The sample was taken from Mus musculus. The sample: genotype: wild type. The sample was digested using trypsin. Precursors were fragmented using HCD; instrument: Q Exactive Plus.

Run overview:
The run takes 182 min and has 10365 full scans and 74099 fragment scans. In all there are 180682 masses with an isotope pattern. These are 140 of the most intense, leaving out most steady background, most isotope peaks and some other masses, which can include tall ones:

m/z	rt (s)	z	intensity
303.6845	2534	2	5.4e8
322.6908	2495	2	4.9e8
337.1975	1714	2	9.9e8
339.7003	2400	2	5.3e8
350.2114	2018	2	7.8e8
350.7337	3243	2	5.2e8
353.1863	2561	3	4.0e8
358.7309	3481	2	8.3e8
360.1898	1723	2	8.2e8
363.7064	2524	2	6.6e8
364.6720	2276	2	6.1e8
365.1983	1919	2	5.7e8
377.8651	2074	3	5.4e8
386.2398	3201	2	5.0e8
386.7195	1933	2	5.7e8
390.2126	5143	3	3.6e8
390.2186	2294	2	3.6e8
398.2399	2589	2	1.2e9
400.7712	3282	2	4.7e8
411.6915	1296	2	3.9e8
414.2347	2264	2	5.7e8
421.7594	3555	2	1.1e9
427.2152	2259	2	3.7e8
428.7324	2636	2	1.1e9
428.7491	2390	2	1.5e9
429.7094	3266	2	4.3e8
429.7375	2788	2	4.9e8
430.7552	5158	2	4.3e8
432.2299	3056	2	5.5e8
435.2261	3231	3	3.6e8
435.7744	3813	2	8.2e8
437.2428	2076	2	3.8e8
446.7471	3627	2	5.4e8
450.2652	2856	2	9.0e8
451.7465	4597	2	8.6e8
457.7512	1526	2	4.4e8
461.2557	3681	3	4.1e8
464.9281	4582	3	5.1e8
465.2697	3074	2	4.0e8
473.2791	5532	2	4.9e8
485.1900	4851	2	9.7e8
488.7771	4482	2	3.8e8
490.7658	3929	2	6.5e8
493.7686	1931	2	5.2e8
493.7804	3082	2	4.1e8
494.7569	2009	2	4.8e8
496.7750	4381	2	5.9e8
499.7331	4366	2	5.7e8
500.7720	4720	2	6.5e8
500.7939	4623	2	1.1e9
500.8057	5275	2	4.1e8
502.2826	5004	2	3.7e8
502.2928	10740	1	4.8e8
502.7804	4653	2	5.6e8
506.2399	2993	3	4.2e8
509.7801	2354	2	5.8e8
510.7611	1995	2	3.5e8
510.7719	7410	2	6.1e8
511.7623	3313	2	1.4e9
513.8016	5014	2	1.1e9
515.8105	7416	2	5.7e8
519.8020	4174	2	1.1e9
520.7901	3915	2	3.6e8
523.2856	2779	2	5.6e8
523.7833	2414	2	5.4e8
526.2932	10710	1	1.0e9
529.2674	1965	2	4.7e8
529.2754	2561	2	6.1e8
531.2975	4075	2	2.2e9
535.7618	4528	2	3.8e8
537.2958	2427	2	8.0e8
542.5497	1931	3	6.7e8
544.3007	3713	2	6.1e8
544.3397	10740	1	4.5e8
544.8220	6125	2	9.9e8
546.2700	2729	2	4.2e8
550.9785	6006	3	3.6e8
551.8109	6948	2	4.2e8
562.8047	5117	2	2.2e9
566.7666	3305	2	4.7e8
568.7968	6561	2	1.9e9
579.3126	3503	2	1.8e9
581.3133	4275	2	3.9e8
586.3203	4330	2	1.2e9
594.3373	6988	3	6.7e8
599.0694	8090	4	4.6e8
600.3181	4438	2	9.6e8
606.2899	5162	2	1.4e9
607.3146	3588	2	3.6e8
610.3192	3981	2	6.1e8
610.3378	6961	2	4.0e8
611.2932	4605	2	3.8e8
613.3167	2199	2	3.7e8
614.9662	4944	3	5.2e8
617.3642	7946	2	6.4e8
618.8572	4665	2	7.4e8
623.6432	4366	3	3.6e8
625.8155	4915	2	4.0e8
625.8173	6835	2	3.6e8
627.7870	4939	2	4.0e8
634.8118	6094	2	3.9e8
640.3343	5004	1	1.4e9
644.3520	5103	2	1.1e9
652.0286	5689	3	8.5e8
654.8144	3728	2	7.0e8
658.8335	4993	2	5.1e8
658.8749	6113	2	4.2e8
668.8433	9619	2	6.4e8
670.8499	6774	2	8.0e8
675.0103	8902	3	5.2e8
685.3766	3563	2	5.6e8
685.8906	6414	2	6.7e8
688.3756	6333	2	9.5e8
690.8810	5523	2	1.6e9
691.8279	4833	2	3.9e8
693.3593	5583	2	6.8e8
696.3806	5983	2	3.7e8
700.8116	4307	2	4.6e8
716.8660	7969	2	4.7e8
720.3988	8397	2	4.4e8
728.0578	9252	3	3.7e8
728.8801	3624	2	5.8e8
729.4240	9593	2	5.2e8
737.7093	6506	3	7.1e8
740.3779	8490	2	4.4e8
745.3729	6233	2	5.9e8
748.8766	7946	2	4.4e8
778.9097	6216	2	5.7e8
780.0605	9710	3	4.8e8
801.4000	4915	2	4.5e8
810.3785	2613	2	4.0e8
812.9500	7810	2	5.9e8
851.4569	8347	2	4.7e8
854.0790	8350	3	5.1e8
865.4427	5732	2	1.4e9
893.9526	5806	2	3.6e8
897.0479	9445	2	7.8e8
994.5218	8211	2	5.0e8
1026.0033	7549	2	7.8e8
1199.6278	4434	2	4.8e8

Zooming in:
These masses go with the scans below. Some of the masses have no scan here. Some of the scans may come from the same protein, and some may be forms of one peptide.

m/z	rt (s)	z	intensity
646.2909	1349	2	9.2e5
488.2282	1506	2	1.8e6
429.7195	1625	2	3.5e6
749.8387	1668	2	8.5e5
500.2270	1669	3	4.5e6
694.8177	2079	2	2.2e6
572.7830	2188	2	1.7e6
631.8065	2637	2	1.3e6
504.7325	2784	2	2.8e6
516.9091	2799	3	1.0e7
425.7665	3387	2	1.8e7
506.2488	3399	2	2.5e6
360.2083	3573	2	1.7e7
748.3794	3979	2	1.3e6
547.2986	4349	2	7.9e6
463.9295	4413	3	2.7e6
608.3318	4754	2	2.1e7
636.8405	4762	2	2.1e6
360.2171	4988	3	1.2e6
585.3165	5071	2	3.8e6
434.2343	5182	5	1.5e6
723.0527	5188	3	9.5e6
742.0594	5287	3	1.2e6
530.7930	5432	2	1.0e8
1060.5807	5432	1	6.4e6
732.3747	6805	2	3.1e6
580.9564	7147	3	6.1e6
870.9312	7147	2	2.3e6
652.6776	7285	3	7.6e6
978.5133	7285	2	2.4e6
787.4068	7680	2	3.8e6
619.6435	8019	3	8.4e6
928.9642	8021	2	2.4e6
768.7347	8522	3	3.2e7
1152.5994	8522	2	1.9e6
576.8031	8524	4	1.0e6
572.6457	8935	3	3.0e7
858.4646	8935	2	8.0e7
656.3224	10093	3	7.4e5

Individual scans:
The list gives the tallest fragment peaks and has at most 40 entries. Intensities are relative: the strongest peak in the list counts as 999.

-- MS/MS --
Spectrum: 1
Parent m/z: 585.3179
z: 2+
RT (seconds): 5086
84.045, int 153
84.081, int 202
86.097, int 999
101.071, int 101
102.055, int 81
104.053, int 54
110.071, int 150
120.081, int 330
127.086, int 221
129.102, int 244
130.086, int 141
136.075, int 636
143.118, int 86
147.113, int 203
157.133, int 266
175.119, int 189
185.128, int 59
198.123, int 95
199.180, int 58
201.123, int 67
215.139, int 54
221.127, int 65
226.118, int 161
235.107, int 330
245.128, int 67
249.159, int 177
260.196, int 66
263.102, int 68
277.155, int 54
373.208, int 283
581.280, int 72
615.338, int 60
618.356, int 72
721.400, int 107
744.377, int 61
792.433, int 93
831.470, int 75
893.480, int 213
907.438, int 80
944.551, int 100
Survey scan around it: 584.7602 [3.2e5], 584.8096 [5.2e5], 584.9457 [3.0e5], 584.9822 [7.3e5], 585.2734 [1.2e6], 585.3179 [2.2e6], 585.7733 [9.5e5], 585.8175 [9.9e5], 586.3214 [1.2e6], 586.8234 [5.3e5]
Call: LYTASQAFLR, 0.70
Protein: Catenin alpha-2 (Ctnna2, Q61301), if the peptide is right
Matched peaks:
* 84.045 = imm(Q-NH3)
* 86.097 = imm(L/I)
* 101.071 = imm(Q)
* 120.081 = imm(F)
* 136.075 = imm(Y)
* 175.119 = y1
* 249.159 = a2
* 277.155 = b2
* 721.400 = y6
* 792.433 = y7
* 893.480 = y8

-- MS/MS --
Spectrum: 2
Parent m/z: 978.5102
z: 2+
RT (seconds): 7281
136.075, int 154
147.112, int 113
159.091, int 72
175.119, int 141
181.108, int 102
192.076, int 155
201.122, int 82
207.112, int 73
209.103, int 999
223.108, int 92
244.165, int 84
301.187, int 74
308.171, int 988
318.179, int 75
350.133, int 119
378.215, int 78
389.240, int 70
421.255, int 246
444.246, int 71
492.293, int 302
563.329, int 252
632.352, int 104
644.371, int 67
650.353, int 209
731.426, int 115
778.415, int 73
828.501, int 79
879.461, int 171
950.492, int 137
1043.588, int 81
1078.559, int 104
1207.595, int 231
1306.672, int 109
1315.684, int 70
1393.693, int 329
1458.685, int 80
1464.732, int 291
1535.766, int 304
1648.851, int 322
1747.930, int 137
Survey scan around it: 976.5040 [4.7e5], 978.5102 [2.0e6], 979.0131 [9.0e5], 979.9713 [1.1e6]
Call: AHVLAASVEQATQNFLEK, 0.99
Protein: Catenin alpha-2 (Ctnna2, Q61301)
Matched peaks:
* 147.112 = y1
* 181.108 = a2
* 209.103 = b2
* 308.171 = b3
* 389.240 = y3
* 421.255 = b4
* 492.293 = b5
* 563.329 = b6
* 632.352 = b7-H2O
* 731.426 = b8-H2O
* 778.415 = y6
* 879.461 = y7
* 950.492 = y8
* 1078.559 = y9
* 1207.595 = y10
* 1306.672 = b13
* 1393.693 = y12
* 1464.732 = y13
* 1535.766 = y14
* 1648.851 = y15
* 1747.930 = y16

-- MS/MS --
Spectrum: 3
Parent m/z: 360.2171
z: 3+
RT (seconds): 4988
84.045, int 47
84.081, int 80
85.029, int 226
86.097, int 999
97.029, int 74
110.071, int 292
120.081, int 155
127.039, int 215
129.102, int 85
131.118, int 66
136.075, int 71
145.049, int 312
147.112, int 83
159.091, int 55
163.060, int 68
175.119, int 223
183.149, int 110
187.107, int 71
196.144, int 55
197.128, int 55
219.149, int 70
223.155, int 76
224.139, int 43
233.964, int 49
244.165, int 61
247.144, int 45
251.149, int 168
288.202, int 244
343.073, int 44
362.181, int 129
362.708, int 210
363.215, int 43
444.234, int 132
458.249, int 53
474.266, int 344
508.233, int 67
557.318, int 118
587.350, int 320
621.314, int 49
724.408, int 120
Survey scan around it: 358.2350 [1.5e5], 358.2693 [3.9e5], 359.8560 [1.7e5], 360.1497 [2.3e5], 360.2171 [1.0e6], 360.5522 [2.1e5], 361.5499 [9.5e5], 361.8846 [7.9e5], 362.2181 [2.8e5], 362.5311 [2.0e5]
Call: LQLHLGEIR, 0.75; LAGLHDAILR, 0.25
Protein: Coiled-coil domain-containing protein 85A (Ccdc85a, Q5SP85), if the peptide is right
Matched peaks for the first candidate:
* 84.045 = imm(E-H2O)
* 86.097 = imm(L/I)
* 110.071 = imm(H)
* 175.119 = y1
* 223.155 = int. LH-CO
* 224.139 = b2-H2O
* 251.149 = int. LH
* 288.202 = y2
* 362.708 = y6^2
* 474.266 = y4
* 587.350 = y5
* 724.408 = y6

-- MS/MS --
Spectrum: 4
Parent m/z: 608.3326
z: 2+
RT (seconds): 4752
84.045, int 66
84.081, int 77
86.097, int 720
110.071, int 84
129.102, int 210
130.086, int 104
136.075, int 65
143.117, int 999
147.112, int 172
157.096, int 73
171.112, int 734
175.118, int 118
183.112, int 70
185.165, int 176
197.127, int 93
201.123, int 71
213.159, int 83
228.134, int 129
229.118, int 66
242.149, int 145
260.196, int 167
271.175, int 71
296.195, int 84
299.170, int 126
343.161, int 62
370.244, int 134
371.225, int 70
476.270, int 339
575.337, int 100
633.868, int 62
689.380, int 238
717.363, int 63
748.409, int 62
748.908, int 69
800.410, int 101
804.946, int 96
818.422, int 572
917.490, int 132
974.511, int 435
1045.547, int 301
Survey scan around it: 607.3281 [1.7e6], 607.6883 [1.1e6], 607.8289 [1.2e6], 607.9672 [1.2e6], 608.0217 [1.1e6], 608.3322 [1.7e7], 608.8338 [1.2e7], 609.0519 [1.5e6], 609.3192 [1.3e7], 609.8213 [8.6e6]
Call: GLAGVENVSELK, 0.99
Protein: Glycogen phosphorylase, muscle form (Pygm, Q9WUB3)
Matched peaks:
* 84.045 = imm(E-H2O)
* 84.081 = imm(K-NH3)
* 86.097 = imm(L/I)
* 129.102 = y1-H2O
* 130.086 = y1-NH3
* 143.117 = a2
* 147.112 = y1
* 157.096 = int. GV
* 171.112 = b2
* 201.123 = int. VE-CO
* 228.134 = int. AGV
* 229.118 = int. VE
* 242.149 = b3
* 260.196 = y2
* 271.175 = a4
* 299.170 = b4
* 343.161 = int. VEN
* 371.225 = y3-H2O
* 476.270 = y4
* 575.337 = y5
* 689.380 = y6
* 800.410 = y7-H2O
* 818.422 = y7
* 917.490 = y8
* 974.511 = y9
* 1045.547 = y10

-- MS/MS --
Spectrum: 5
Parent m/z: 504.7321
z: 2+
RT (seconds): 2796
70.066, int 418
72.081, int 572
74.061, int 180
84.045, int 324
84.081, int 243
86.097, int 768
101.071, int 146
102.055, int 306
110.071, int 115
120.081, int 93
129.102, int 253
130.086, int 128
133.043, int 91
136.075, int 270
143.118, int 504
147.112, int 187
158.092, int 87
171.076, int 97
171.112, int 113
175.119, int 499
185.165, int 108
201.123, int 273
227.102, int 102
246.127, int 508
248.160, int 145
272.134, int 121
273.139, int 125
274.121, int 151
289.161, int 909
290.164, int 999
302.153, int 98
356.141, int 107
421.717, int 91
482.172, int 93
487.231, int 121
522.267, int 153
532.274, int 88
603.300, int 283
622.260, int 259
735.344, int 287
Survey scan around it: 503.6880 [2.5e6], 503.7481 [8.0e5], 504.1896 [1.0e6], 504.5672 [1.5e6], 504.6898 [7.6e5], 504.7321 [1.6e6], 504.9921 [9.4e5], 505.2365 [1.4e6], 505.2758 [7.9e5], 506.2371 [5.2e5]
Call: C[Carbamidomethyl]LITEGC[Carbamidomethyl]R, 0.45
Protein: Succinate dehydrogenase [ubiquinone] flavoprotein subunit, mitochondrial (Sdha, Q8K2B3), if the peptide is right
Matched peaks:
* 74.061 = imm(T)
* 84.045 = imm(E-H2O)
* 86.097 = imm(L/I)
* 102.055 = imm(E)
* 133.043 = a1
* 158.092 = y1-NH3
* 175.119 = y1
* 246.127 = a2
* 274.121 = b2
* 622.260 = y5
* 735.344 = y6

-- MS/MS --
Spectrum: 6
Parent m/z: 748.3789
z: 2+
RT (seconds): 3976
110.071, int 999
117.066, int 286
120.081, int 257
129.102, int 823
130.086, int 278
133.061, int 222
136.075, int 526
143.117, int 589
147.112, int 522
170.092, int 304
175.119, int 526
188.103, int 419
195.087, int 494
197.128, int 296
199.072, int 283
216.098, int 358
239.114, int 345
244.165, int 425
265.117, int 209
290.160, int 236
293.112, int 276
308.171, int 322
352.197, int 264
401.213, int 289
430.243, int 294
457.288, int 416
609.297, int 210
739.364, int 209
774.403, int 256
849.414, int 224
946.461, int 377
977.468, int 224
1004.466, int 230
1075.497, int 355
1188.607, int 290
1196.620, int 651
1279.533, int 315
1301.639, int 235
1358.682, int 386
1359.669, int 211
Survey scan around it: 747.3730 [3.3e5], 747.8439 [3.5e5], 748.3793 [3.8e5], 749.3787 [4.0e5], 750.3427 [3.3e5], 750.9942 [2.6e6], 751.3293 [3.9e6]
Call: HGLLEGDIAAQSER, 0.99
Protein: Spectrin beta chain (Sptbn4, E9PX29)
Matched peaks:
* 110.071 = imm(H)
* 175.119 = y1
* 195.087 = b2
* 290.160 = b3-H2O
* 308.171 = b3
* 739.364 = parent-H2O^2
* 774.403 = y7
* 946.461 = y9
* 1075.497 = y10
* 1358.682 = y13

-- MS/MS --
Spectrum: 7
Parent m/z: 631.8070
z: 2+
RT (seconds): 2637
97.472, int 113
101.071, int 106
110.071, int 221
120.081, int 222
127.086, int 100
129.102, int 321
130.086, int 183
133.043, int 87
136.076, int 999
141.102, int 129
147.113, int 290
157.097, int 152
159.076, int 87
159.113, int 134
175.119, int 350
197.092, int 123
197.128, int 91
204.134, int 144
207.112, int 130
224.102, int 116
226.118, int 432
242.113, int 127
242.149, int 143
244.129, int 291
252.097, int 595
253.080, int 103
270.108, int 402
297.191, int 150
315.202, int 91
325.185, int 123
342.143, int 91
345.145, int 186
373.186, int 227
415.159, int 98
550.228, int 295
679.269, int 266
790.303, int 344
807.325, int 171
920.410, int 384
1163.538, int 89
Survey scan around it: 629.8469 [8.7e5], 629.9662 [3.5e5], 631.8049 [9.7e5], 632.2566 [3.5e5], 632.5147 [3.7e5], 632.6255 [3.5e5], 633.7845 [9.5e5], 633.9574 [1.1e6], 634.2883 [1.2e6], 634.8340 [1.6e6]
Call: VGSVLQEGC[Carbamidomethyl]E[Carbamidomethyl]K, 0.70
Protein: Succinate dehydrogenase [ubiquinone] flavoprotein subunit, mitochondrial (Sdha, Q8K2B3), if the peptide is right
Matched peaks:
* 101.071 = imm(Q)
* 129.102 = a2
* 130.086 = y1-NH3
* 133.043 = imm(C(cam))
* 147.113 = y1
* 157.097 = b2
* 226.118 = b3-H2O
* 244.129 = b3
* 325.185 = b4-H2O
* 550.228 = y4
* 679.269 = y5
* 790.303 = y6-NH3
* 807.325 = y6
* 920.410 = y7
* 1163.538 = y10

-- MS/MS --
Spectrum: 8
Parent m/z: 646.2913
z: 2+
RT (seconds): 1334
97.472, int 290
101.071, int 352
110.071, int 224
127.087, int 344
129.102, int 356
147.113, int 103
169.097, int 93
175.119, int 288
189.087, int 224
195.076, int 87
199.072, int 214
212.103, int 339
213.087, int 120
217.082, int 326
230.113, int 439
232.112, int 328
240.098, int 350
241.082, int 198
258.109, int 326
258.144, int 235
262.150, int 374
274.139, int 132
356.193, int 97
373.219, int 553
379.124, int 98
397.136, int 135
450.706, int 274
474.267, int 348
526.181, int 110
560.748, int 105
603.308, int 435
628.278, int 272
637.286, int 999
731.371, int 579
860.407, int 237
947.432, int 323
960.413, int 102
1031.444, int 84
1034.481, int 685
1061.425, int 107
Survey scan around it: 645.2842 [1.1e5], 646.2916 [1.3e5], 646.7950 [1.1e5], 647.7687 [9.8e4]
Call: QESSEQETPTR, 0.99
Protein: Spectrin beta chain (Sptbn4, E9PX29)
Matched peaks:
* 101.071 = a1
* 175.119 = y1
* 189.087 = int. ES-CO
* 199.072 = int. ES-H2O
* 217.082 = int. ES
* 230.113 = a2
* 240.098 = b2-H2O
* 241.082 = b2-NH3
* 258.109 = b2
* 356.193 = y3-NH3
* 373.219 = y3
* 474.267 = y4
* 603.308 = y5
* 637.286 = parent-H2O^2
* 731.371 = y6
* 860.407 = y7
* 947.432 = y8
* 1034.481 = y9

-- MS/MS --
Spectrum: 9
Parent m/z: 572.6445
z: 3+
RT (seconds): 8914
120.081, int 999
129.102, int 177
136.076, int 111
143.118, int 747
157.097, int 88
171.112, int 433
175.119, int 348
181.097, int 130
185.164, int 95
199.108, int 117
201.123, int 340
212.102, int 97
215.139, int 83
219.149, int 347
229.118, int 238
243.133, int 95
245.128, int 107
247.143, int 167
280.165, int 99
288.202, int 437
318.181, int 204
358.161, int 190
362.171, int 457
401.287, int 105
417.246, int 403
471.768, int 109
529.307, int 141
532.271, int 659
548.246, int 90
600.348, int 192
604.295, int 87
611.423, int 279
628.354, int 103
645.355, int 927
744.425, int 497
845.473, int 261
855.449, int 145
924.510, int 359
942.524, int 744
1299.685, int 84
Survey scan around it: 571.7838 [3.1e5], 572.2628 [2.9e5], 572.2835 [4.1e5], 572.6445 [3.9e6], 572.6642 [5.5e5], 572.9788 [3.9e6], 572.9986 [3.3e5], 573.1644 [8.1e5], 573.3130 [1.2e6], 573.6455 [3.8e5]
Call: AVFVDLEPTVIDEIR, 0.99
Protein: Tubulin alpha-4A chain (Tuba4a, P68368)
Matched peaks:
* 120.081 = imm(F)
* 143.118 = a2
* 171.112 = b2
* 175.119 = y1
* 181.097 = int. PT-H2O
* 199.108 = int. PT
* 201.123 = int. TV
* 215.139 = int. LE-CO
* 219.149 = int. VF-CO
* 229.118 = int. DL
* 243.133 = int. LE
* 247.143 = int. VF
* 288.202 = y2
* 318.181 = b3
* 358.161 = int. DLE
* 362.171 = int. FVD
* 417.246 = b4
* 471.768 = y8^2
* 532.271 = b5
* 645.355 = b6
* 744.425 = y6
* 845.473 = y7
* 924.510 = y8-H2O
* 942.524 = y8
* 1299.685 = b12

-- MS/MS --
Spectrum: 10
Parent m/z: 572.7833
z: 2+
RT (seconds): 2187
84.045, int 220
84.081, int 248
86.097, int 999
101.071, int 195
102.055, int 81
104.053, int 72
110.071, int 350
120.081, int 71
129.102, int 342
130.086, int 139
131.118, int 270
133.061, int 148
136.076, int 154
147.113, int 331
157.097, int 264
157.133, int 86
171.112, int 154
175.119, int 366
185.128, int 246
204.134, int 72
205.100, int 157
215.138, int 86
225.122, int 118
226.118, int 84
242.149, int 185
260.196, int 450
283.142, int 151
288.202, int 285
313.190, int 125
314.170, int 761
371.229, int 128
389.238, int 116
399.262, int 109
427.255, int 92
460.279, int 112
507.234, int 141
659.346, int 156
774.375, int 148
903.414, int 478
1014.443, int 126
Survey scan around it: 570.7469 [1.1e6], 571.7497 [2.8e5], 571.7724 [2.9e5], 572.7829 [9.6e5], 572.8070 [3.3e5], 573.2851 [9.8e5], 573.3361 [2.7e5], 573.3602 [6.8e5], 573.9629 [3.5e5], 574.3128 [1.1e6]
Call: LQEDNQELR, 0.99
Protein: Coiled-coil domain-containing protein 85A (Ccdc85a, Q5SP85)
Matched peaks:
* 84.045 = imm(E-H2O)
* 86.097 = imm(L/I)
* 101.071 = imm(Q)
* 102.055 = imm(E)
* 175.119 = y1
* 225.122 = b2-NH3
* 242.149 = b2
* 288.202 = y2
* 507.234 = y8-H2O^2
* 659.346 = y5
* 774.375 = y6
* 903.414 = y7
* 1014.443 = y8-NH3

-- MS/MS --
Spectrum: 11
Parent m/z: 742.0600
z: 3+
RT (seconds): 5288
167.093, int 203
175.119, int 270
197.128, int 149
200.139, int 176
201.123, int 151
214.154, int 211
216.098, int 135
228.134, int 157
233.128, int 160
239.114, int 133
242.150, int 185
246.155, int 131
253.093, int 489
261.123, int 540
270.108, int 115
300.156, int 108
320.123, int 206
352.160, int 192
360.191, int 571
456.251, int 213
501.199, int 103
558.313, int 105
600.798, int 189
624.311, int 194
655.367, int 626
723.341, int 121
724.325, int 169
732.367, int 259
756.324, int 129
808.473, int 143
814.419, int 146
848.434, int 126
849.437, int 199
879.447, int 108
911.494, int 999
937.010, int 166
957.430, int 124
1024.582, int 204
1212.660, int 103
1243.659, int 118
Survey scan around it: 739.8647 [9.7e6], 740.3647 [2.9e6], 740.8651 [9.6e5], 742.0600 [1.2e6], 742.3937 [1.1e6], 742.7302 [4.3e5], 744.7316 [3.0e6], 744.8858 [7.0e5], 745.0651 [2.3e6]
Call: DHVYLQLHH[Carbamidomethyl]LPPEQLATR, 0.20; DHVYLQLH[Carbamidomethyl]HLPPEQLATR, 0.20
Protein: Succinate dehydrogenase [ubiquinone] flavoprotein subunit, mitochondrial (Sdha, Q8K2B3), if the peptide is right
Matched peaks for the first candidate:
* 175.119 = y1
* 253.093 = b2
* 352.160 = b3
* 456.251 = y8^2
* 558.313 = int. LHH[Carbamidomethyl]L
* 600.798 = b9^2
* 911.494 = y8
* 937.010 = y15^2
* 1024.582 = y9

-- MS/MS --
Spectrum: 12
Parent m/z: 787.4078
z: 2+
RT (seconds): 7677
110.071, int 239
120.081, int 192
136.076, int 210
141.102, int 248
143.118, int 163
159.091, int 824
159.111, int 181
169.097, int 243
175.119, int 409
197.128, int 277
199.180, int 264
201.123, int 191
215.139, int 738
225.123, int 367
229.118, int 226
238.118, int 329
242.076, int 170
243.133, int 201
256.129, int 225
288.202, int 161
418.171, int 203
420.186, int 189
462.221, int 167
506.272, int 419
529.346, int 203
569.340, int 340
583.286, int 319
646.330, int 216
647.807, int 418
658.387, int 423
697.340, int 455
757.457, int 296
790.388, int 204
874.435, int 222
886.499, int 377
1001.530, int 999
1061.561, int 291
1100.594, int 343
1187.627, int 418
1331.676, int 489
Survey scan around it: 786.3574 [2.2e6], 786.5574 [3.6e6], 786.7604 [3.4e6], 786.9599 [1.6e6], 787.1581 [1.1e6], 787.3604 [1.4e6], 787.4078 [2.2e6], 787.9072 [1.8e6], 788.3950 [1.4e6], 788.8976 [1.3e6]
Call: ELGSSVDEVEQLIR, 0.99
Protein: Spectrin beta chain (Sptbn4, E9PX29)
Matched peaks:
* 175.119 = y1
* 201.123 = int. EV-CO
* 215.139 = a2
* 225.123 = b2-H2O
* 229.118 = int. EV
* 243.133 = b2
* 288.202 = y2
* 529.346 = y4
* 658.387 = y5
* 757.457 = y6
* 886.499 = y7
* 1001.530 = y8
* 1100.594 = y9
* 1187.627 = y10
* 1331.676 = y12

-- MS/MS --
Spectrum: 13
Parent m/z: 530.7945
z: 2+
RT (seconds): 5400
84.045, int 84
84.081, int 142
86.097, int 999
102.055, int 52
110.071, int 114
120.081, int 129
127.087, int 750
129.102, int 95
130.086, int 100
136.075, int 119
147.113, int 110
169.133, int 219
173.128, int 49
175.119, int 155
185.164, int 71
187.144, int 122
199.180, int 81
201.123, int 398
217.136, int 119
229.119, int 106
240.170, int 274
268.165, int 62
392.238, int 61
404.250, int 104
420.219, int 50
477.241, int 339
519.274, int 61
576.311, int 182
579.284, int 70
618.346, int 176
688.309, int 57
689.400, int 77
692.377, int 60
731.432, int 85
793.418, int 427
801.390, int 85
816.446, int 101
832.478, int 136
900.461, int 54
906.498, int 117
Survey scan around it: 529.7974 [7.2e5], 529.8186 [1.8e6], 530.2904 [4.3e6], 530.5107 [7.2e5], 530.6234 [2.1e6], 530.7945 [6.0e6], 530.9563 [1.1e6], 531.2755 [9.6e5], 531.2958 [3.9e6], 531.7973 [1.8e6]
Call: N[Deamidated]LTIVDSGLK, 0.95
Protein: BDNF/NT-3 growth factors receptor (Ntrk2, P15209)
Matched peaks:
* 84.081 = imm(K-NH3)
* 86.097 = imm(L/I)
* 129.102 = y1-H2O
* 130.086 = y1-NH3
* 147.113 = y1
* 201.123 = a2
* 229.119 = b2
* 404.250 = y4
* 519.274 = y5
* 618.346 = y6
* 731.432 = y7
* 801.390 = b8
* 832.478 = y8

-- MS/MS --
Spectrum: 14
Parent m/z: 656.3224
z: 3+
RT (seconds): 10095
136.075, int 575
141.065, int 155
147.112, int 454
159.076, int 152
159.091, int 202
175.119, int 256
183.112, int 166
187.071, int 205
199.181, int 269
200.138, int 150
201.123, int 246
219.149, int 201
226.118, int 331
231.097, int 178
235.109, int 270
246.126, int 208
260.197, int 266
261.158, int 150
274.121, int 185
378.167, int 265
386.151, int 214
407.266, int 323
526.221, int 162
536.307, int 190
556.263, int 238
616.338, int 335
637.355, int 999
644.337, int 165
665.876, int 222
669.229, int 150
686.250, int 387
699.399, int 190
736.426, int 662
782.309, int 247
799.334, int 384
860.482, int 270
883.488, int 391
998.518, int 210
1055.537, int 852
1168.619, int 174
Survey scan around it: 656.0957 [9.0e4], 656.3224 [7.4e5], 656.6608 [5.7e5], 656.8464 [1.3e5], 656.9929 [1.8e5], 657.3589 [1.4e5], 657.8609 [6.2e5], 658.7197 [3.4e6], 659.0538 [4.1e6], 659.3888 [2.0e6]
Call: ADNPQC[Carbamidomethyl]LLGDFVTEFLK, 0.99
Protein: Rab3 GTPase-activating protein catalytic subunit (Rab3gap1, Q80UJ7)
Matched peaks:
* 147.112 = y1
* 159.076 = a2
* 183.112 = int. VT-H2O
* 187.071 = b2
* 201.123 = int. VT
* 226.118 = int. PQ
* 231.097 = int. TE
* 246.126 = int. C[Carbamidomethyl]L-CO
* 260.197 = y2
* 261.158 = int. FL
* 274.121 = int. C[Carbamidomethyl]L
* 378.167 = int. TEF
* 386.151 = int. PQC[Carbamidomethyl]
* 407.266 = y3
* 526.221 = b5
* 536.307 = y4
* 637.355 = y5
* 669.229 = b6-NH3
* 686.250 = b6
* 736.426 = y6
* 782.309 = b7-NH3
* 799.334 = b7
* 883.488 = y7
* 998.518 = y8
* 1055.537 = y9
* 1168.619 = y10

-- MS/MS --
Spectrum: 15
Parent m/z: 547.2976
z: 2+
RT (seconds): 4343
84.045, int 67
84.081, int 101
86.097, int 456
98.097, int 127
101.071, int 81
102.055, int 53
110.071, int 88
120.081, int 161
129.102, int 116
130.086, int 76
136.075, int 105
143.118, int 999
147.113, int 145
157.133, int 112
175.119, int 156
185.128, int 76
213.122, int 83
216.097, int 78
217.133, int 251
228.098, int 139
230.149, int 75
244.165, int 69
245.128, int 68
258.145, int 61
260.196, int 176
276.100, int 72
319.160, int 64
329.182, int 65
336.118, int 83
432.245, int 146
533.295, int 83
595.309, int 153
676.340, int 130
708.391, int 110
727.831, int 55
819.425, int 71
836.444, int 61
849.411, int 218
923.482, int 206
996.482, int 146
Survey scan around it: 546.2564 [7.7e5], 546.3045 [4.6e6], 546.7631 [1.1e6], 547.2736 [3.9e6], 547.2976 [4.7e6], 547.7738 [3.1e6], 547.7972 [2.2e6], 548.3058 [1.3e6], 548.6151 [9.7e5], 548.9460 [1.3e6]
Call: [Carbamidomethyl]-ISQLYGDLK, 0.85
Protein: Succinate dehydrogenase [ubiquinone] flavoprotein subunit, mitochondrial (Sdha, Q8K2B3)
Matched peaks:
* 84.045 = imm(Q-NH3)
* 84.081 = imm(K-NH3)
* 86.097 = imm(L/I)
* 101.071 = imm(Q)
* 129.102 = y1-H2O
* 130.086 = y1-NH3
* 136.075 = imm(Y)
* 143.118 = a1
* 147.113 = y1
* 216.097 = int. SQ
* 230.149 = a2
* 258.145 = b2
* 260.196 = y2
* 329.182 = int. SQL
* 336.118 = int. YGD
* 432.245 = y4
* 595.309 = y5
* 708.391 = y6
* 819.425 = y7-NH3
* 836.444 = y7
* 923.482 = y8

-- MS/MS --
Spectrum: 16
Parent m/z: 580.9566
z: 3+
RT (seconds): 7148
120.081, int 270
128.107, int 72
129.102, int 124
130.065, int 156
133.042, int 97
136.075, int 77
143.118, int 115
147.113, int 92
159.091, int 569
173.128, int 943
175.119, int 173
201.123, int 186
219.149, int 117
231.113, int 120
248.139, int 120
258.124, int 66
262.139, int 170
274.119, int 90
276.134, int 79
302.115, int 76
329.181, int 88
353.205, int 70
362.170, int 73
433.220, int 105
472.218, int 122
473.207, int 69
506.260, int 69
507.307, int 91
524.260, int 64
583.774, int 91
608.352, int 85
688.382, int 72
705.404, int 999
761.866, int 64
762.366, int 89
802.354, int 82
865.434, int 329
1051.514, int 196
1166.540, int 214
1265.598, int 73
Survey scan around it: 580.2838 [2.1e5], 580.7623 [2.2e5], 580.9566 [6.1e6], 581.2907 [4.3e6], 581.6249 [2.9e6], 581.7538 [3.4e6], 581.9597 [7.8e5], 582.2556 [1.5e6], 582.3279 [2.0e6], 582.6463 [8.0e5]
Call: SIQFVDWC[Carbamidomethyl]PTGFKVG, 0.90
Protein: Tubulin alpha-4A chain (Tuba4a, P68368) (or a close relative)
Matched peaks:
* 120.081 = imm(F)
* 159.091 = imm(W)
* 173.128 = a2
* 201.123 = b2
* 274.119 = int. DW-CO
* 276.134 = int. QF
* 302.115 = int. DW
* 329.181 = b3
* 353.205 = y7^2
* 433.220 = y8^2
* 507.307 = y5
* 583.774 = y10^2
* 608.352 = y6
* 688.382 = y7-NH3
* 705.404 = y7
* 761.866 = y13-H2O^2
* 762.366 = y13-NH3^2
* 865.434 = y8
* 1051.514 = y9
* 1166.540 = y10
* 1265.598 = y11

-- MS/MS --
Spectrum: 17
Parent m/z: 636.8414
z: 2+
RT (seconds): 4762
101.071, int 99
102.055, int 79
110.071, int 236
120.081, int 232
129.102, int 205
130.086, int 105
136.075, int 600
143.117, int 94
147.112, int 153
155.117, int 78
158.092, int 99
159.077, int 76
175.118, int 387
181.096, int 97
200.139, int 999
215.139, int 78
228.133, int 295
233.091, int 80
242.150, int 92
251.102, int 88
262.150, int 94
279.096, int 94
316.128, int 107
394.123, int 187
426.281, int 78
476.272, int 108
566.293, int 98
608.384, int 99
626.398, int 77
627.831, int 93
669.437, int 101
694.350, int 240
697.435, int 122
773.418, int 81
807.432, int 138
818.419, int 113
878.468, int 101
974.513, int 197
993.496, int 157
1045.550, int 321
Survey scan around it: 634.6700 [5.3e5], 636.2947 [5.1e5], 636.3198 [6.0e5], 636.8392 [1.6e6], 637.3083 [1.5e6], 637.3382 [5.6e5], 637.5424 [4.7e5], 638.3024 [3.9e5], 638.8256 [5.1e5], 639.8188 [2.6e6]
Call: [Carbamidomethyl]-GLAGVENVSELK, 0.35
Protein: Glycogen phosphorylase, muscle form (Pygm, Q9WUB3), if the peptide is right
Matched peaks:
* 102.055 = imm(E)
* 129.102 = y1-H2O
* 130.086 = y1-NH3
* 147.112 = y1
* 200.139 = a2
* 228.133 = b2
* 242.150 = int. LAG
* 476.272 = y4
* 566.293 = b6-H2O
* 627.831 = parent-H2O^2
* 818.419 = y7
* 974.513 = y9
* 1045.550 = y10

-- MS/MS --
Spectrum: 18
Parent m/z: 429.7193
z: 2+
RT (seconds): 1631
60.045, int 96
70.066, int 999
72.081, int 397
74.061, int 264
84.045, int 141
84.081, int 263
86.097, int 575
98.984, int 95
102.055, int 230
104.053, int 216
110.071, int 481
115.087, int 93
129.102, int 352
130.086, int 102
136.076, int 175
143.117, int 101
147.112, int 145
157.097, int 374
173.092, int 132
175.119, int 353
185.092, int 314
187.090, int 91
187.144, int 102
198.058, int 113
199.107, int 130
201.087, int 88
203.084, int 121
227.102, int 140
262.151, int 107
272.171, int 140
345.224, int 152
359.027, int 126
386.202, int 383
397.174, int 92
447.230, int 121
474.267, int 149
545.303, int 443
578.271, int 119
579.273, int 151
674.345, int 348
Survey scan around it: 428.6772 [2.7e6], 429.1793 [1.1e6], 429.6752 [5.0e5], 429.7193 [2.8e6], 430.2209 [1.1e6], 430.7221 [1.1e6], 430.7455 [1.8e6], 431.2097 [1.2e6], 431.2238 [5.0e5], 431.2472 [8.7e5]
Call: SPEAEAVR, 0.99
Protein: Spectrin beta chain (Sptbn4, E9PX29)
Matched peaks:
* 60.045 = a1
* 70.066 = imm(P)
* 72.081 = imm(V)
* 84.045 = imm(E-H2O)
* 102.055 = imm(E)
* 157.097 = a2
* 173.092 = int. EA-CO
* 175.119 = y1
* 185.092 = b2
* 199.107 = int. PE-CO
* 201.087 = int. EA
* 227.102 = int. PE
* 345.224 = y3
* 386.202 = y7^2
* 474.267 = y4
* 545.303 = y5
* 674.345 = y6

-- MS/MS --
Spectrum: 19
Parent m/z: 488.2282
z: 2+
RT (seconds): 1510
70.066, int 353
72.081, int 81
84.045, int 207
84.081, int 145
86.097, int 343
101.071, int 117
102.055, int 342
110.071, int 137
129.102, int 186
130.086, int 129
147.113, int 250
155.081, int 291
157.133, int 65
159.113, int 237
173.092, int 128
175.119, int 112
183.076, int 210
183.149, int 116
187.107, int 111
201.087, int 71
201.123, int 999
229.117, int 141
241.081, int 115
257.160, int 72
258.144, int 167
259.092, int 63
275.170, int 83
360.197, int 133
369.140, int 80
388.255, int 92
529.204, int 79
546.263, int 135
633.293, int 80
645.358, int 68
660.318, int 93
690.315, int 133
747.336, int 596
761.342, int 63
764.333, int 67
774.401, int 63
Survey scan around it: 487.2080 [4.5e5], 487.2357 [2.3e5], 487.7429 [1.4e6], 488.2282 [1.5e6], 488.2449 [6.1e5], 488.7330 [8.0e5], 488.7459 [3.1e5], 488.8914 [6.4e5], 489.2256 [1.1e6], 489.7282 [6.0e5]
Call: DLGGSGEGGAR, 0.99
Protein: NLR family member X1 (Nlrx1, Q3TL44)
Matched peaks:
* 84.045 = imm(E-H2O)
* 86.097 = imm(L/I)
* 102.055 = imm(E)
* 175.119 = y1
* 201.123 = a2
* 229.117 = b2
* 258.144 = a3
* 360.197 = y4
* 546.263 = y6
* 633.293 = y7
* 690.315 = y8
* 747.336 = y9

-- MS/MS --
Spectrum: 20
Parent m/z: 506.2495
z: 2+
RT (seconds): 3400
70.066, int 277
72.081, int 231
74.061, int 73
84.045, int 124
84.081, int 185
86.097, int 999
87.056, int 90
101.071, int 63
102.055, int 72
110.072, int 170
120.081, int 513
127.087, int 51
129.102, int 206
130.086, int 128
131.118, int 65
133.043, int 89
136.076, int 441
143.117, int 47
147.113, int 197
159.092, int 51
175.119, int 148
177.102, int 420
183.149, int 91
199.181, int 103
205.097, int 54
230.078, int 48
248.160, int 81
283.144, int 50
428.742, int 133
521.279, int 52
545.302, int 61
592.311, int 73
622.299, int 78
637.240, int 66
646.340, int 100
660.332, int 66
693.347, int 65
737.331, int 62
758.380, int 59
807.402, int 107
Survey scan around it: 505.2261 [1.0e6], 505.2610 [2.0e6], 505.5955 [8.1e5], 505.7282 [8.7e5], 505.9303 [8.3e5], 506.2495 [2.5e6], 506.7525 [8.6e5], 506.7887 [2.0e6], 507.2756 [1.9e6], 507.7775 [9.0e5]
Call: GFNTAC[Carbamidomethyl]LTK, 0.95
Protein: Succinate dehydrogenase [ubiquinone] flavoprotein subunit, mitochondrial (Sdha, Q8K2B3)
Matched peaks:
* 74.061 = imm(T)
* 84.081 = imm(K-NH3)
* 86.097 = imm(L/I)
* 87.056 = imm(N)
* 120.081 = imm(F)
* 129.102 = y1-H2O
* 130.086 = y1-NH3
* 133.043 = imm(C(cam))
* 147.113 = y1
* 177.102 = a2
* 205.097 = b2
* 248.160 = y2
* 521.279 = y4
* 592.311 = y5
* 807.402 = y7

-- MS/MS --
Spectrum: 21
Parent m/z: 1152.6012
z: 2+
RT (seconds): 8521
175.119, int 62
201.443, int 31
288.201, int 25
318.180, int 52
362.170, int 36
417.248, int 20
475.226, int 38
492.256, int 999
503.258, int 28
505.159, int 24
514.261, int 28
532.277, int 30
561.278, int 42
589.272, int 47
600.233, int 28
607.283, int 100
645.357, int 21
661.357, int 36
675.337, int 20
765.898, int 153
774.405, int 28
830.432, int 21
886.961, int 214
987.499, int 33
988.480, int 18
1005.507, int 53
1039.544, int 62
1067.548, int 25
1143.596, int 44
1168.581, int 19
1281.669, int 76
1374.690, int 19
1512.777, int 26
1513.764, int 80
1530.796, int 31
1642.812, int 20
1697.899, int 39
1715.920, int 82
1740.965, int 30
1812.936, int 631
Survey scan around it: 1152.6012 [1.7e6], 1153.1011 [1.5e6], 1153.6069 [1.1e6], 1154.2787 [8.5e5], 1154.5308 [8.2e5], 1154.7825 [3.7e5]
Relative to scan 9, the neutral mass is about 588.28 Da heavier. Shared peaks include scan 9's b3, b4, b5, b6 and y1. Shifted by that mass, divided by the ion's charge: scan 9's y8 to 1530.796 (y13 here), y8^2 to 765.898 (y13^2 here).
Call: AVFVDLEPTVIDEIRN[Deamidated]GPYR, 0.98
Protein: Tubulin alpha-4A chain (Tuba4a, P68368)
Matched peaks:
* 175.119 = y1
* 318.180 = b3
* 362.170 = int. FVD
* 417.248 = b4
* 475.226 = y4-NH3
* 492.256 = y4
* 514.261 = b5-H2O
* 532.277 = b5
* 607.283 = y5
* 645.357 = b6
* 765.898 = y13^2
* 774.405 = b7
* 830.432 = y14^2
* 886.961 = y15^2
* 987.499 = y8-H2O
* 988.480 = y8-NH3
* 1005.507 = y8
* 1067.548 = y18^2
* 1143.596 = parent-H2O^2
* 1281.669 = b12-H2O
* 1512.777 = y13-H2O
* 1513.764 = y13-NH3
* 1530.796 = y13
* 1642.812 = y14-NH3
* 1697.899 = b15
* 1812.936 = b16

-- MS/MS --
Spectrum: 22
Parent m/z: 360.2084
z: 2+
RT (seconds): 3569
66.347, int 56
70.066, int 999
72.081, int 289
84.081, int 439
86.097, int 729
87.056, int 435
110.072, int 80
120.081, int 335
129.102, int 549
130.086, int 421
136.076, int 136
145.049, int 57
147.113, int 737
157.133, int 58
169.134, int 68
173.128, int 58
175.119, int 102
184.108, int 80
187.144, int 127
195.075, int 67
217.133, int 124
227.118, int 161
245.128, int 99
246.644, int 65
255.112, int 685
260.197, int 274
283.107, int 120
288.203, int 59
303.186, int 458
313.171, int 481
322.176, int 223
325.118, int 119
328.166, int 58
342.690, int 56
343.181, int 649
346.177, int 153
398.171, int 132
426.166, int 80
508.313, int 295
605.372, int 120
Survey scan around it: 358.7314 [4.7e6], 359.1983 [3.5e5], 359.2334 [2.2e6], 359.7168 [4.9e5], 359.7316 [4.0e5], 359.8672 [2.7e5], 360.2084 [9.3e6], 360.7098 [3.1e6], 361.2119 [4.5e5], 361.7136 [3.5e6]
Call: no confident match

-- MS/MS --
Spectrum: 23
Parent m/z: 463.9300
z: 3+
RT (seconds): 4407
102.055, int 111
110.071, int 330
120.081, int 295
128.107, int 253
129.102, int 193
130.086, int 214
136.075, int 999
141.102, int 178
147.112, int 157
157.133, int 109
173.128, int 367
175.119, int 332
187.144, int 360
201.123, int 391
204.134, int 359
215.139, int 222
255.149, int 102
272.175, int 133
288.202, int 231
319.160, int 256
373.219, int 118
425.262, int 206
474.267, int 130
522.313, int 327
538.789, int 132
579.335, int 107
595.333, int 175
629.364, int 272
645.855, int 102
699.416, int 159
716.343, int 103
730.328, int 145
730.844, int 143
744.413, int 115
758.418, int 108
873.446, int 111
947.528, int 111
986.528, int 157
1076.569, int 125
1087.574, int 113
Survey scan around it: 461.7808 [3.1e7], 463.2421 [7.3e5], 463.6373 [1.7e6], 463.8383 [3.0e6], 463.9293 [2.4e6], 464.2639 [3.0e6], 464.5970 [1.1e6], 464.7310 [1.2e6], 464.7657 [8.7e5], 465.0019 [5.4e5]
Call: VTLEYRPVID[Carbamidomethyl]K, 0.75
Protein: Succinate dehydrogenase [ubiquinone] flavoprotein subunit, mitochondrial (Sdha, Q8K2B3), if the peptide is right
Matched peaks:
* 102.055 = imm(E)
* 129.102 = y1-H2O
* 130.086 = y1-NH3
* 136.075 = imm(Y)
* 147.112 = y1
* 173.128 = a2
* 201.123 = b2
* 319.160 = y2
* 474.267 = y7^2
* 538.789 = y8^2
* 595.333 = y9^2
* 645.855 = y10^2
* 947.528 = y7
* 1076.569 = y8

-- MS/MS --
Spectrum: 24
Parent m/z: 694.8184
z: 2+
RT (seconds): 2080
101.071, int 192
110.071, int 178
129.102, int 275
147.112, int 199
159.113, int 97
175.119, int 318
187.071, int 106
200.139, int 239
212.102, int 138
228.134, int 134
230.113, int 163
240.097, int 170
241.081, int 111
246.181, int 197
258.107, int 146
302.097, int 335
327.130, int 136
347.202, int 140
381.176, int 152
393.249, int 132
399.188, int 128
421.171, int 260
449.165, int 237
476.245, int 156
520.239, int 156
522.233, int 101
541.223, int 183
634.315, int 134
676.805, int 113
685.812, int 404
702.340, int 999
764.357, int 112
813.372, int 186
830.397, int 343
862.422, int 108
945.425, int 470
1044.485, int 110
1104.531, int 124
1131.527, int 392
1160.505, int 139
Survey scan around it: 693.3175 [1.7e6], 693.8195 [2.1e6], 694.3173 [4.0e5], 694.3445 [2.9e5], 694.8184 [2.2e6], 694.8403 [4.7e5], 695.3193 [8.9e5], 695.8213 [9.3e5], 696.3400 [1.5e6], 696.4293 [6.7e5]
Call: QESVDQPEETAR, 0.99
Protein: Spectrin beta chain (Sptbn4, E9PX29)
Matched peaks:
* 101.071 = a1
* 175.119 = y1
* 230.113 = a2
* 240.097 = b2-H2O
* 241.081 = b2-NH3
* 258.107 = b2
* 327.130 = b3-H2O
* 347.202 = y3
* 476.245 = y4
* 541.223 = b5-H2O
* 685.812 = parent-H2O^2
* 702.340 = y6
* 813.372 = y7-NH3
* 830.397 = y7
* 945.425 = y8
* 1044.485 = y9
* 1131.527 = y10

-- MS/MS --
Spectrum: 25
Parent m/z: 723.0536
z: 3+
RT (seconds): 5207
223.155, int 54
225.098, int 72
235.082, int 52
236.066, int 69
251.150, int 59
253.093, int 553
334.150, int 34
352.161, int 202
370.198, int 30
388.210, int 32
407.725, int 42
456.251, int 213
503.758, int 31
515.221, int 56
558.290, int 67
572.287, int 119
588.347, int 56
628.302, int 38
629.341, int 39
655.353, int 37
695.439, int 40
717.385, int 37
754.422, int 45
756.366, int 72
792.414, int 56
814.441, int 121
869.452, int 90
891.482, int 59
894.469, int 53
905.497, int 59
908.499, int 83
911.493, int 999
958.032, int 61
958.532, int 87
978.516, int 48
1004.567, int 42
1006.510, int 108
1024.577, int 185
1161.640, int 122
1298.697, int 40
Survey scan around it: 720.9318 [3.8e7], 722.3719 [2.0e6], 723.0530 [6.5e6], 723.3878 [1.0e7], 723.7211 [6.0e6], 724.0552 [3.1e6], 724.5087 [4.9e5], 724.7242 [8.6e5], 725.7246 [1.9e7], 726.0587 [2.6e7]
Call: DHVYLQLHHLPPEQLATR, 0.99
Protein: Succinate dehydrogenase [ubiquinone] flavoprotein subunit, mitochondrial (Sdha, Q8K2B3)
Matched peaks:
* 223.155 = int. LH-CO
* 225.098 = a2
* 235.082 = b2-H2O
* 251.150 = int. LH
* 253.093 = b2
* 334.150 = b3-H2O
* 352.161 = b3
* 388.210 = int. LHH
* 407.725 = y7^2
* 456.251 = y8^2
* 503.758 = b8^2
* 515.221 = b4
* 572.287 = b9^2
* 588.347 = y5
* 628.302 = b5
* 717.385 = y6
* 756.366 = b6
* 814.441 = y7
* 869.452 = b7
* 894.469 = y8-NH3
* 908.499 = y15^2
* 911.493 = y8
* 958.032 = y16^2
* 958.532 = y16^2+i
* 978.516 = a8
* 1006.510 = b8
* 1024.577 = y9
* 1161.640 = y10
* 1298.697 = y11

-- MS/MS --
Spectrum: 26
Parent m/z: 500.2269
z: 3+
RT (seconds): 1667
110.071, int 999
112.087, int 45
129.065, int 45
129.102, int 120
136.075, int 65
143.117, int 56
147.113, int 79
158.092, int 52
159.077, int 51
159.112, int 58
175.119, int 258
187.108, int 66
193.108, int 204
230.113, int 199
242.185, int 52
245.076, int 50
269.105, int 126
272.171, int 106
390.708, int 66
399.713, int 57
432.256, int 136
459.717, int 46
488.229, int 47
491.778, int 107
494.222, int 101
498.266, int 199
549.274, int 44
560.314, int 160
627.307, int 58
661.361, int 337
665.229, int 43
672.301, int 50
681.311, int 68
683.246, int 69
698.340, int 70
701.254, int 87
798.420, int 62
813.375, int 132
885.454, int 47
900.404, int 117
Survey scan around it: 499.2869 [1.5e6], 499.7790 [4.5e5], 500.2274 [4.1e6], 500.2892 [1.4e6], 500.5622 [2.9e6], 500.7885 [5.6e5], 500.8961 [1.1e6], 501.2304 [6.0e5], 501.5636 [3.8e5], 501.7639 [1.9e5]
Call: HMN[Deamidated]ETSHTQGSLR, 0.95
Protein: BDNF/NT-3 growth factors receptor (Ntrk2, P15209)
Matched peaks:
* 110.071 = imm(H)
* 112.087 = imm(R-NH3)
* 158.092 = y1-NH3
* 175.119 = y1
* 230.113 = int. TQ
* 245.076 = int. N[Deamidated]E
* 269.105 = b2
* 390.708 = y7-H2O^2
* 399.713 = y7^2
* 432.256 = y4
* 494.222 = parent-H2O^3
* 549.274 = y10-H2O^2
* 560.314 = y5
* 661.361 = y6
* 672.301 = y12-H2O^2
* 681.311 = y12^2
* 683.246 = b6-H2O
* 701.254 = b6
* 798.420 = y7
* 885.454 = y8

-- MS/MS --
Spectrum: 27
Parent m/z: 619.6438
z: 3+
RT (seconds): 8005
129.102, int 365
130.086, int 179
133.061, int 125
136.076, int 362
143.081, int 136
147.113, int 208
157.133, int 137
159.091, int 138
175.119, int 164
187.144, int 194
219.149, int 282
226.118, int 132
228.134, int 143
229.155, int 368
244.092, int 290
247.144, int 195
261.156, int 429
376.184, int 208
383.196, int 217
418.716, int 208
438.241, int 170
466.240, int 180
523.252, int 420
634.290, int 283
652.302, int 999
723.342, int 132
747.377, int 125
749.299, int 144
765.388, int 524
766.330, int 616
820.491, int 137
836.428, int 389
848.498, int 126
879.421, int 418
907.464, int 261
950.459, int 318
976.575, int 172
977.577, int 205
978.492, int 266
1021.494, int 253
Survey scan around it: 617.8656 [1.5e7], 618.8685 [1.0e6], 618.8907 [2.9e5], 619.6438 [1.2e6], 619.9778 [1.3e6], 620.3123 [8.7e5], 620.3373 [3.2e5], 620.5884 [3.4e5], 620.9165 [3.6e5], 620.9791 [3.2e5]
Call: GHTGIGELAAALNEFDNK, 0.99
Protein: Catenin alpha-2 (Ctnna2, Q61301)
Matched peaks:
* 129.102 = y1-H2O
* 130.086 = y1-NH3
* 143.081 = int. AA
* 147.113 = y1
* 228.134 = int. LN
* 244.092 = int. NE
* 261.156 = y2
* 376.184 = y3
* 383.196 = b8^2
* 418.716 = b9^2
* 466.240 = b5
* 634.290 = b7-H2O
* 652.302 = b7
* 747.377 = b8-H2O
* 765.388 = b8
* 766.330 = y6
* 836.428 = b9
* 879.421 = y7
* 907.464 = b10
* 950.459 = y8
* 978.492 = b11
* 1021.494 = y9

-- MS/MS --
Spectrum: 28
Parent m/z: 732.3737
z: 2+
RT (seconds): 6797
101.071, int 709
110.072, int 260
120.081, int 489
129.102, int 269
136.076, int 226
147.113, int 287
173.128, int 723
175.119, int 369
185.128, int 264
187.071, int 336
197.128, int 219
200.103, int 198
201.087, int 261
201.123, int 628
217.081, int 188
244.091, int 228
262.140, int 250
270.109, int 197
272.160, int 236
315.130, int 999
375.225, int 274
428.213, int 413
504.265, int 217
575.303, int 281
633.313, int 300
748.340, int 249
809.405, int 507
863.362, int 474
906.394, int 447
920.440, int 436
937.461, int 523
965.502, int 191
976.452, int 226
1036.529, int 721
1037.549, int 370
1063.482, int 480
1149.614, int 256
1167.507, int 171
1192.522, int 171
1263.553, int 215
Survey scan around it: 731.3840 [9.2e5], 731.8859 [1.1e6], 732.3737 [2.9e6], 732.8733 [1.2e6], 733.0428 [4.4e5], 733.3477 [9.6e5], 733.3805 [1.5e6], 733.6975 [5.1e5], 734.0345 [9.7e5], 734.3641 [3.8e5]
Call: ADQLVQSFAELDK, 0.99
Protein: Spectrin beta chain (Sptbn4, E9PX29)
Matched peaks:
* 101.071 = imm(Q)
* 120.081 = imm(F)
* 129.102 = y1-H2O
* 147.113 = y1
* 187.071 = b2
* 201.087 = int. AE
* 244.091 = int. DQ
* 262.140 = y2
* 315.130 = b3
* 375.225 = y3
* 428.213 = b4
* 504.265 = y4
* 575.303 = y5
* 809.405 = y7
* 920.440 = y8-NH3
* 937.461 = y8
* 1036.529 = y9
* 1149.614 = y10
Looks chimeric with: SLAESIDDALNC[Carbamidomethyl]R (2+), giving y1 175.119, b2 201.123, b3 272.160, y5 633.313, y6 748.340, y7 863.362, y8 976.452, y9 1063.482, y10 1192.522

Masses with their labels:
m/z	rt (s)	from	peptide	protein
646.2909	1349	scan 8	QESSEQETPTR	Sptbn4
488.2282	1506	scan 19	DLGGSGEGGAR	Nlrx1
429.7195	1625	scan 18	SPEAEAVR	Sptbn4
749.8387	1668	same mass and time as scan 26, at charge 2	HMN[Deamidated]ETSHTQGSLR	Ntrk2
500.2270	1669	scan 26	HMN[Deamidated]ETSHTQGSLR	Ntrk2
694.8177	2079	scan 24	QESVDQPEETAR	Sptbn4
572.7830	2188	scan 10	LQEDNQELR	Ccdc85a
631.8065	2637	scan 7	VGSVLQEGC[Carbamidomethyl]E[Carbamidomethyl]K (uncertain)	Sdha, if the peptide is right
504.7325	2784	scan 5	C[Carbamidomethyl]LITEGC[Carbamidomethyl]R (only a guess)	Sdha, if the peptide is right
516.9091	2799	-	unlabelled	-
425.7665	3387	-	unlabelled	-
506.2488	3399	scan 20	GFNTAC[Carbamidomethyl]LTK	Sdha
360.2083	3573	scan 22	unlabelled	-
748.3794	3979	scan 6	HGLLEGDIAAQSER	Sptbn4
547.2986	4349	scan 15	[Carbamidomethyl]-ISQLYGDLK	Sdha
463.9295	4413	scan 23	VTLEYRPVID[Carbamidomethyl]K (uncertain)	Sdha, if the peptide is right
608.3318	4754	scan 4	GLAGVENVSELK	Pygm
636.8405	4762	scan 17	[Carbamidomethyl]-GLAGVENVSELK (only a guess)	Pygm, if the peptide is right
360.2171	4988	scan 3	LQLHLGEIR (uncertain)	Ccdc85a, if the peptide is right
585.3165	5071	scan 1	LYTASQAFLR (uncertain)	Ctnna2, if the peptide is right
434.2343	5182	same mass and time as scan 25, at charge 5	DHVYLQLHHLPPEQLATR	Sdha
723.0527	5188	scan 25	DHVYLQLHHLPPEQLATR	Sdha
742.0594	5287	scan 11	DHVYLQLHH[Carbamidomethyl]LPPEQLATR (only a guess)	Sdha, if the peptide is right
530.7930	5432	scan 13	N[Deamidated]LTIVDSGLK	Ntrk2
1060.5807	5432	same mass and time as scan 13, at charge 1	N[Deamidated]LTIVDSGLK	Ntrk2
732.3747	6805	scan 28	ADQLVQSFAELDK	Sptbn4
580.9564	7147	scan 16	SIQFVDWC[Carbamidomethyl]PTGFKVG	Tuba4a (or a close relative)
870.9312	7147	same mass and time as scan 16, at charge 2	SIQFVDWC[Carbamidomethyl]PTGFKVG	Tuba4a (or a close relative)
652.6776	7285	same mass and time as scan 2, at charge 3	AHVLAASVEQATQNFLEK	Ctnna2
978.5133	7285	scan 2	AHVLAASVEQATQNFLEK	Ctnna2
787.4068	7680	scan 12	ELGSSVDEVEQLIR	Sptbn4
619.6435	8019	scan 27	GHTGIGELAAALNEFDNK	Ctnna2
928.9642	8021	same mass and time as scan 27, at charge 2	GHTGIGELAAALNEFDNK	Ctnna2
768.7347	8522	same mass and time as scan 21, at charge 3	AVFVDLEPTVIDEIRN[Deamidated]GPYR	Tuba4a
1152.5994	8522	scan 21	AVFVDLEPTVIDEIRN[Deamidated]GPYR	Tuba4a
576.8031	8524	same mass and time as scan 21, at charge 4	AVFVDLEPTVIDEIRN[Deamidated]GPYR	Tuba4a
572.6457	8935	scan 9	AVFVDLEPTVIDEIR	Tuba4a
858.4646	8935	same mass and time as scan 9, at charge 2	AVFVDLEPTVIDEIR	Tuba4a
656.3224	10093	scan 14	ADNPQC[Carbamidomethyl]LLGDFVTEFLK	Rab3gap1

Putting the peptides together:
- Scans 2 and 27: 2 peptides of Catenin alpha-2 (Ctnna2, Q61301). These scans cover residues 57-74 and 269-286 of its 953 residues. Scan 1 may belong here too.
- Scans 6, 8, 12, 18, 24 and 28: 6 peptides of Spectrin beta chain (Sptbn4, E9PX29). These scans cover residues 578-591, 1408-1420, 1582-1589, 2071-2084, 2248-2259 and 2299-2309 of its 2561 residues.
- Scans 9, 16 and 21: 3 peptides of Tubulin alpha-4A chain (Tuba4a, P68368). These scans cover residues 65-84 and 340-354 of its 448 residues. 1 of the peptides could also come from a close relative.
- Scans 13 and 26: 2 peptides of BDNF/NT-3 growth factors receptor (Ntrk2, P15209). These scans cover residues 95-104 and 239-251 of its 821 residues.
- Scans 15, 20 and 25: 3 peptides of Succinate dehydrogenase [ubiquinone] flavoprotein subunit, mitochondrial (Sdha, Q8K2B3). These scans cover residues 84-92, 362-379 and 539-547 of its 664 residues. Scans 5, 7, 11 and 23 may belong here too.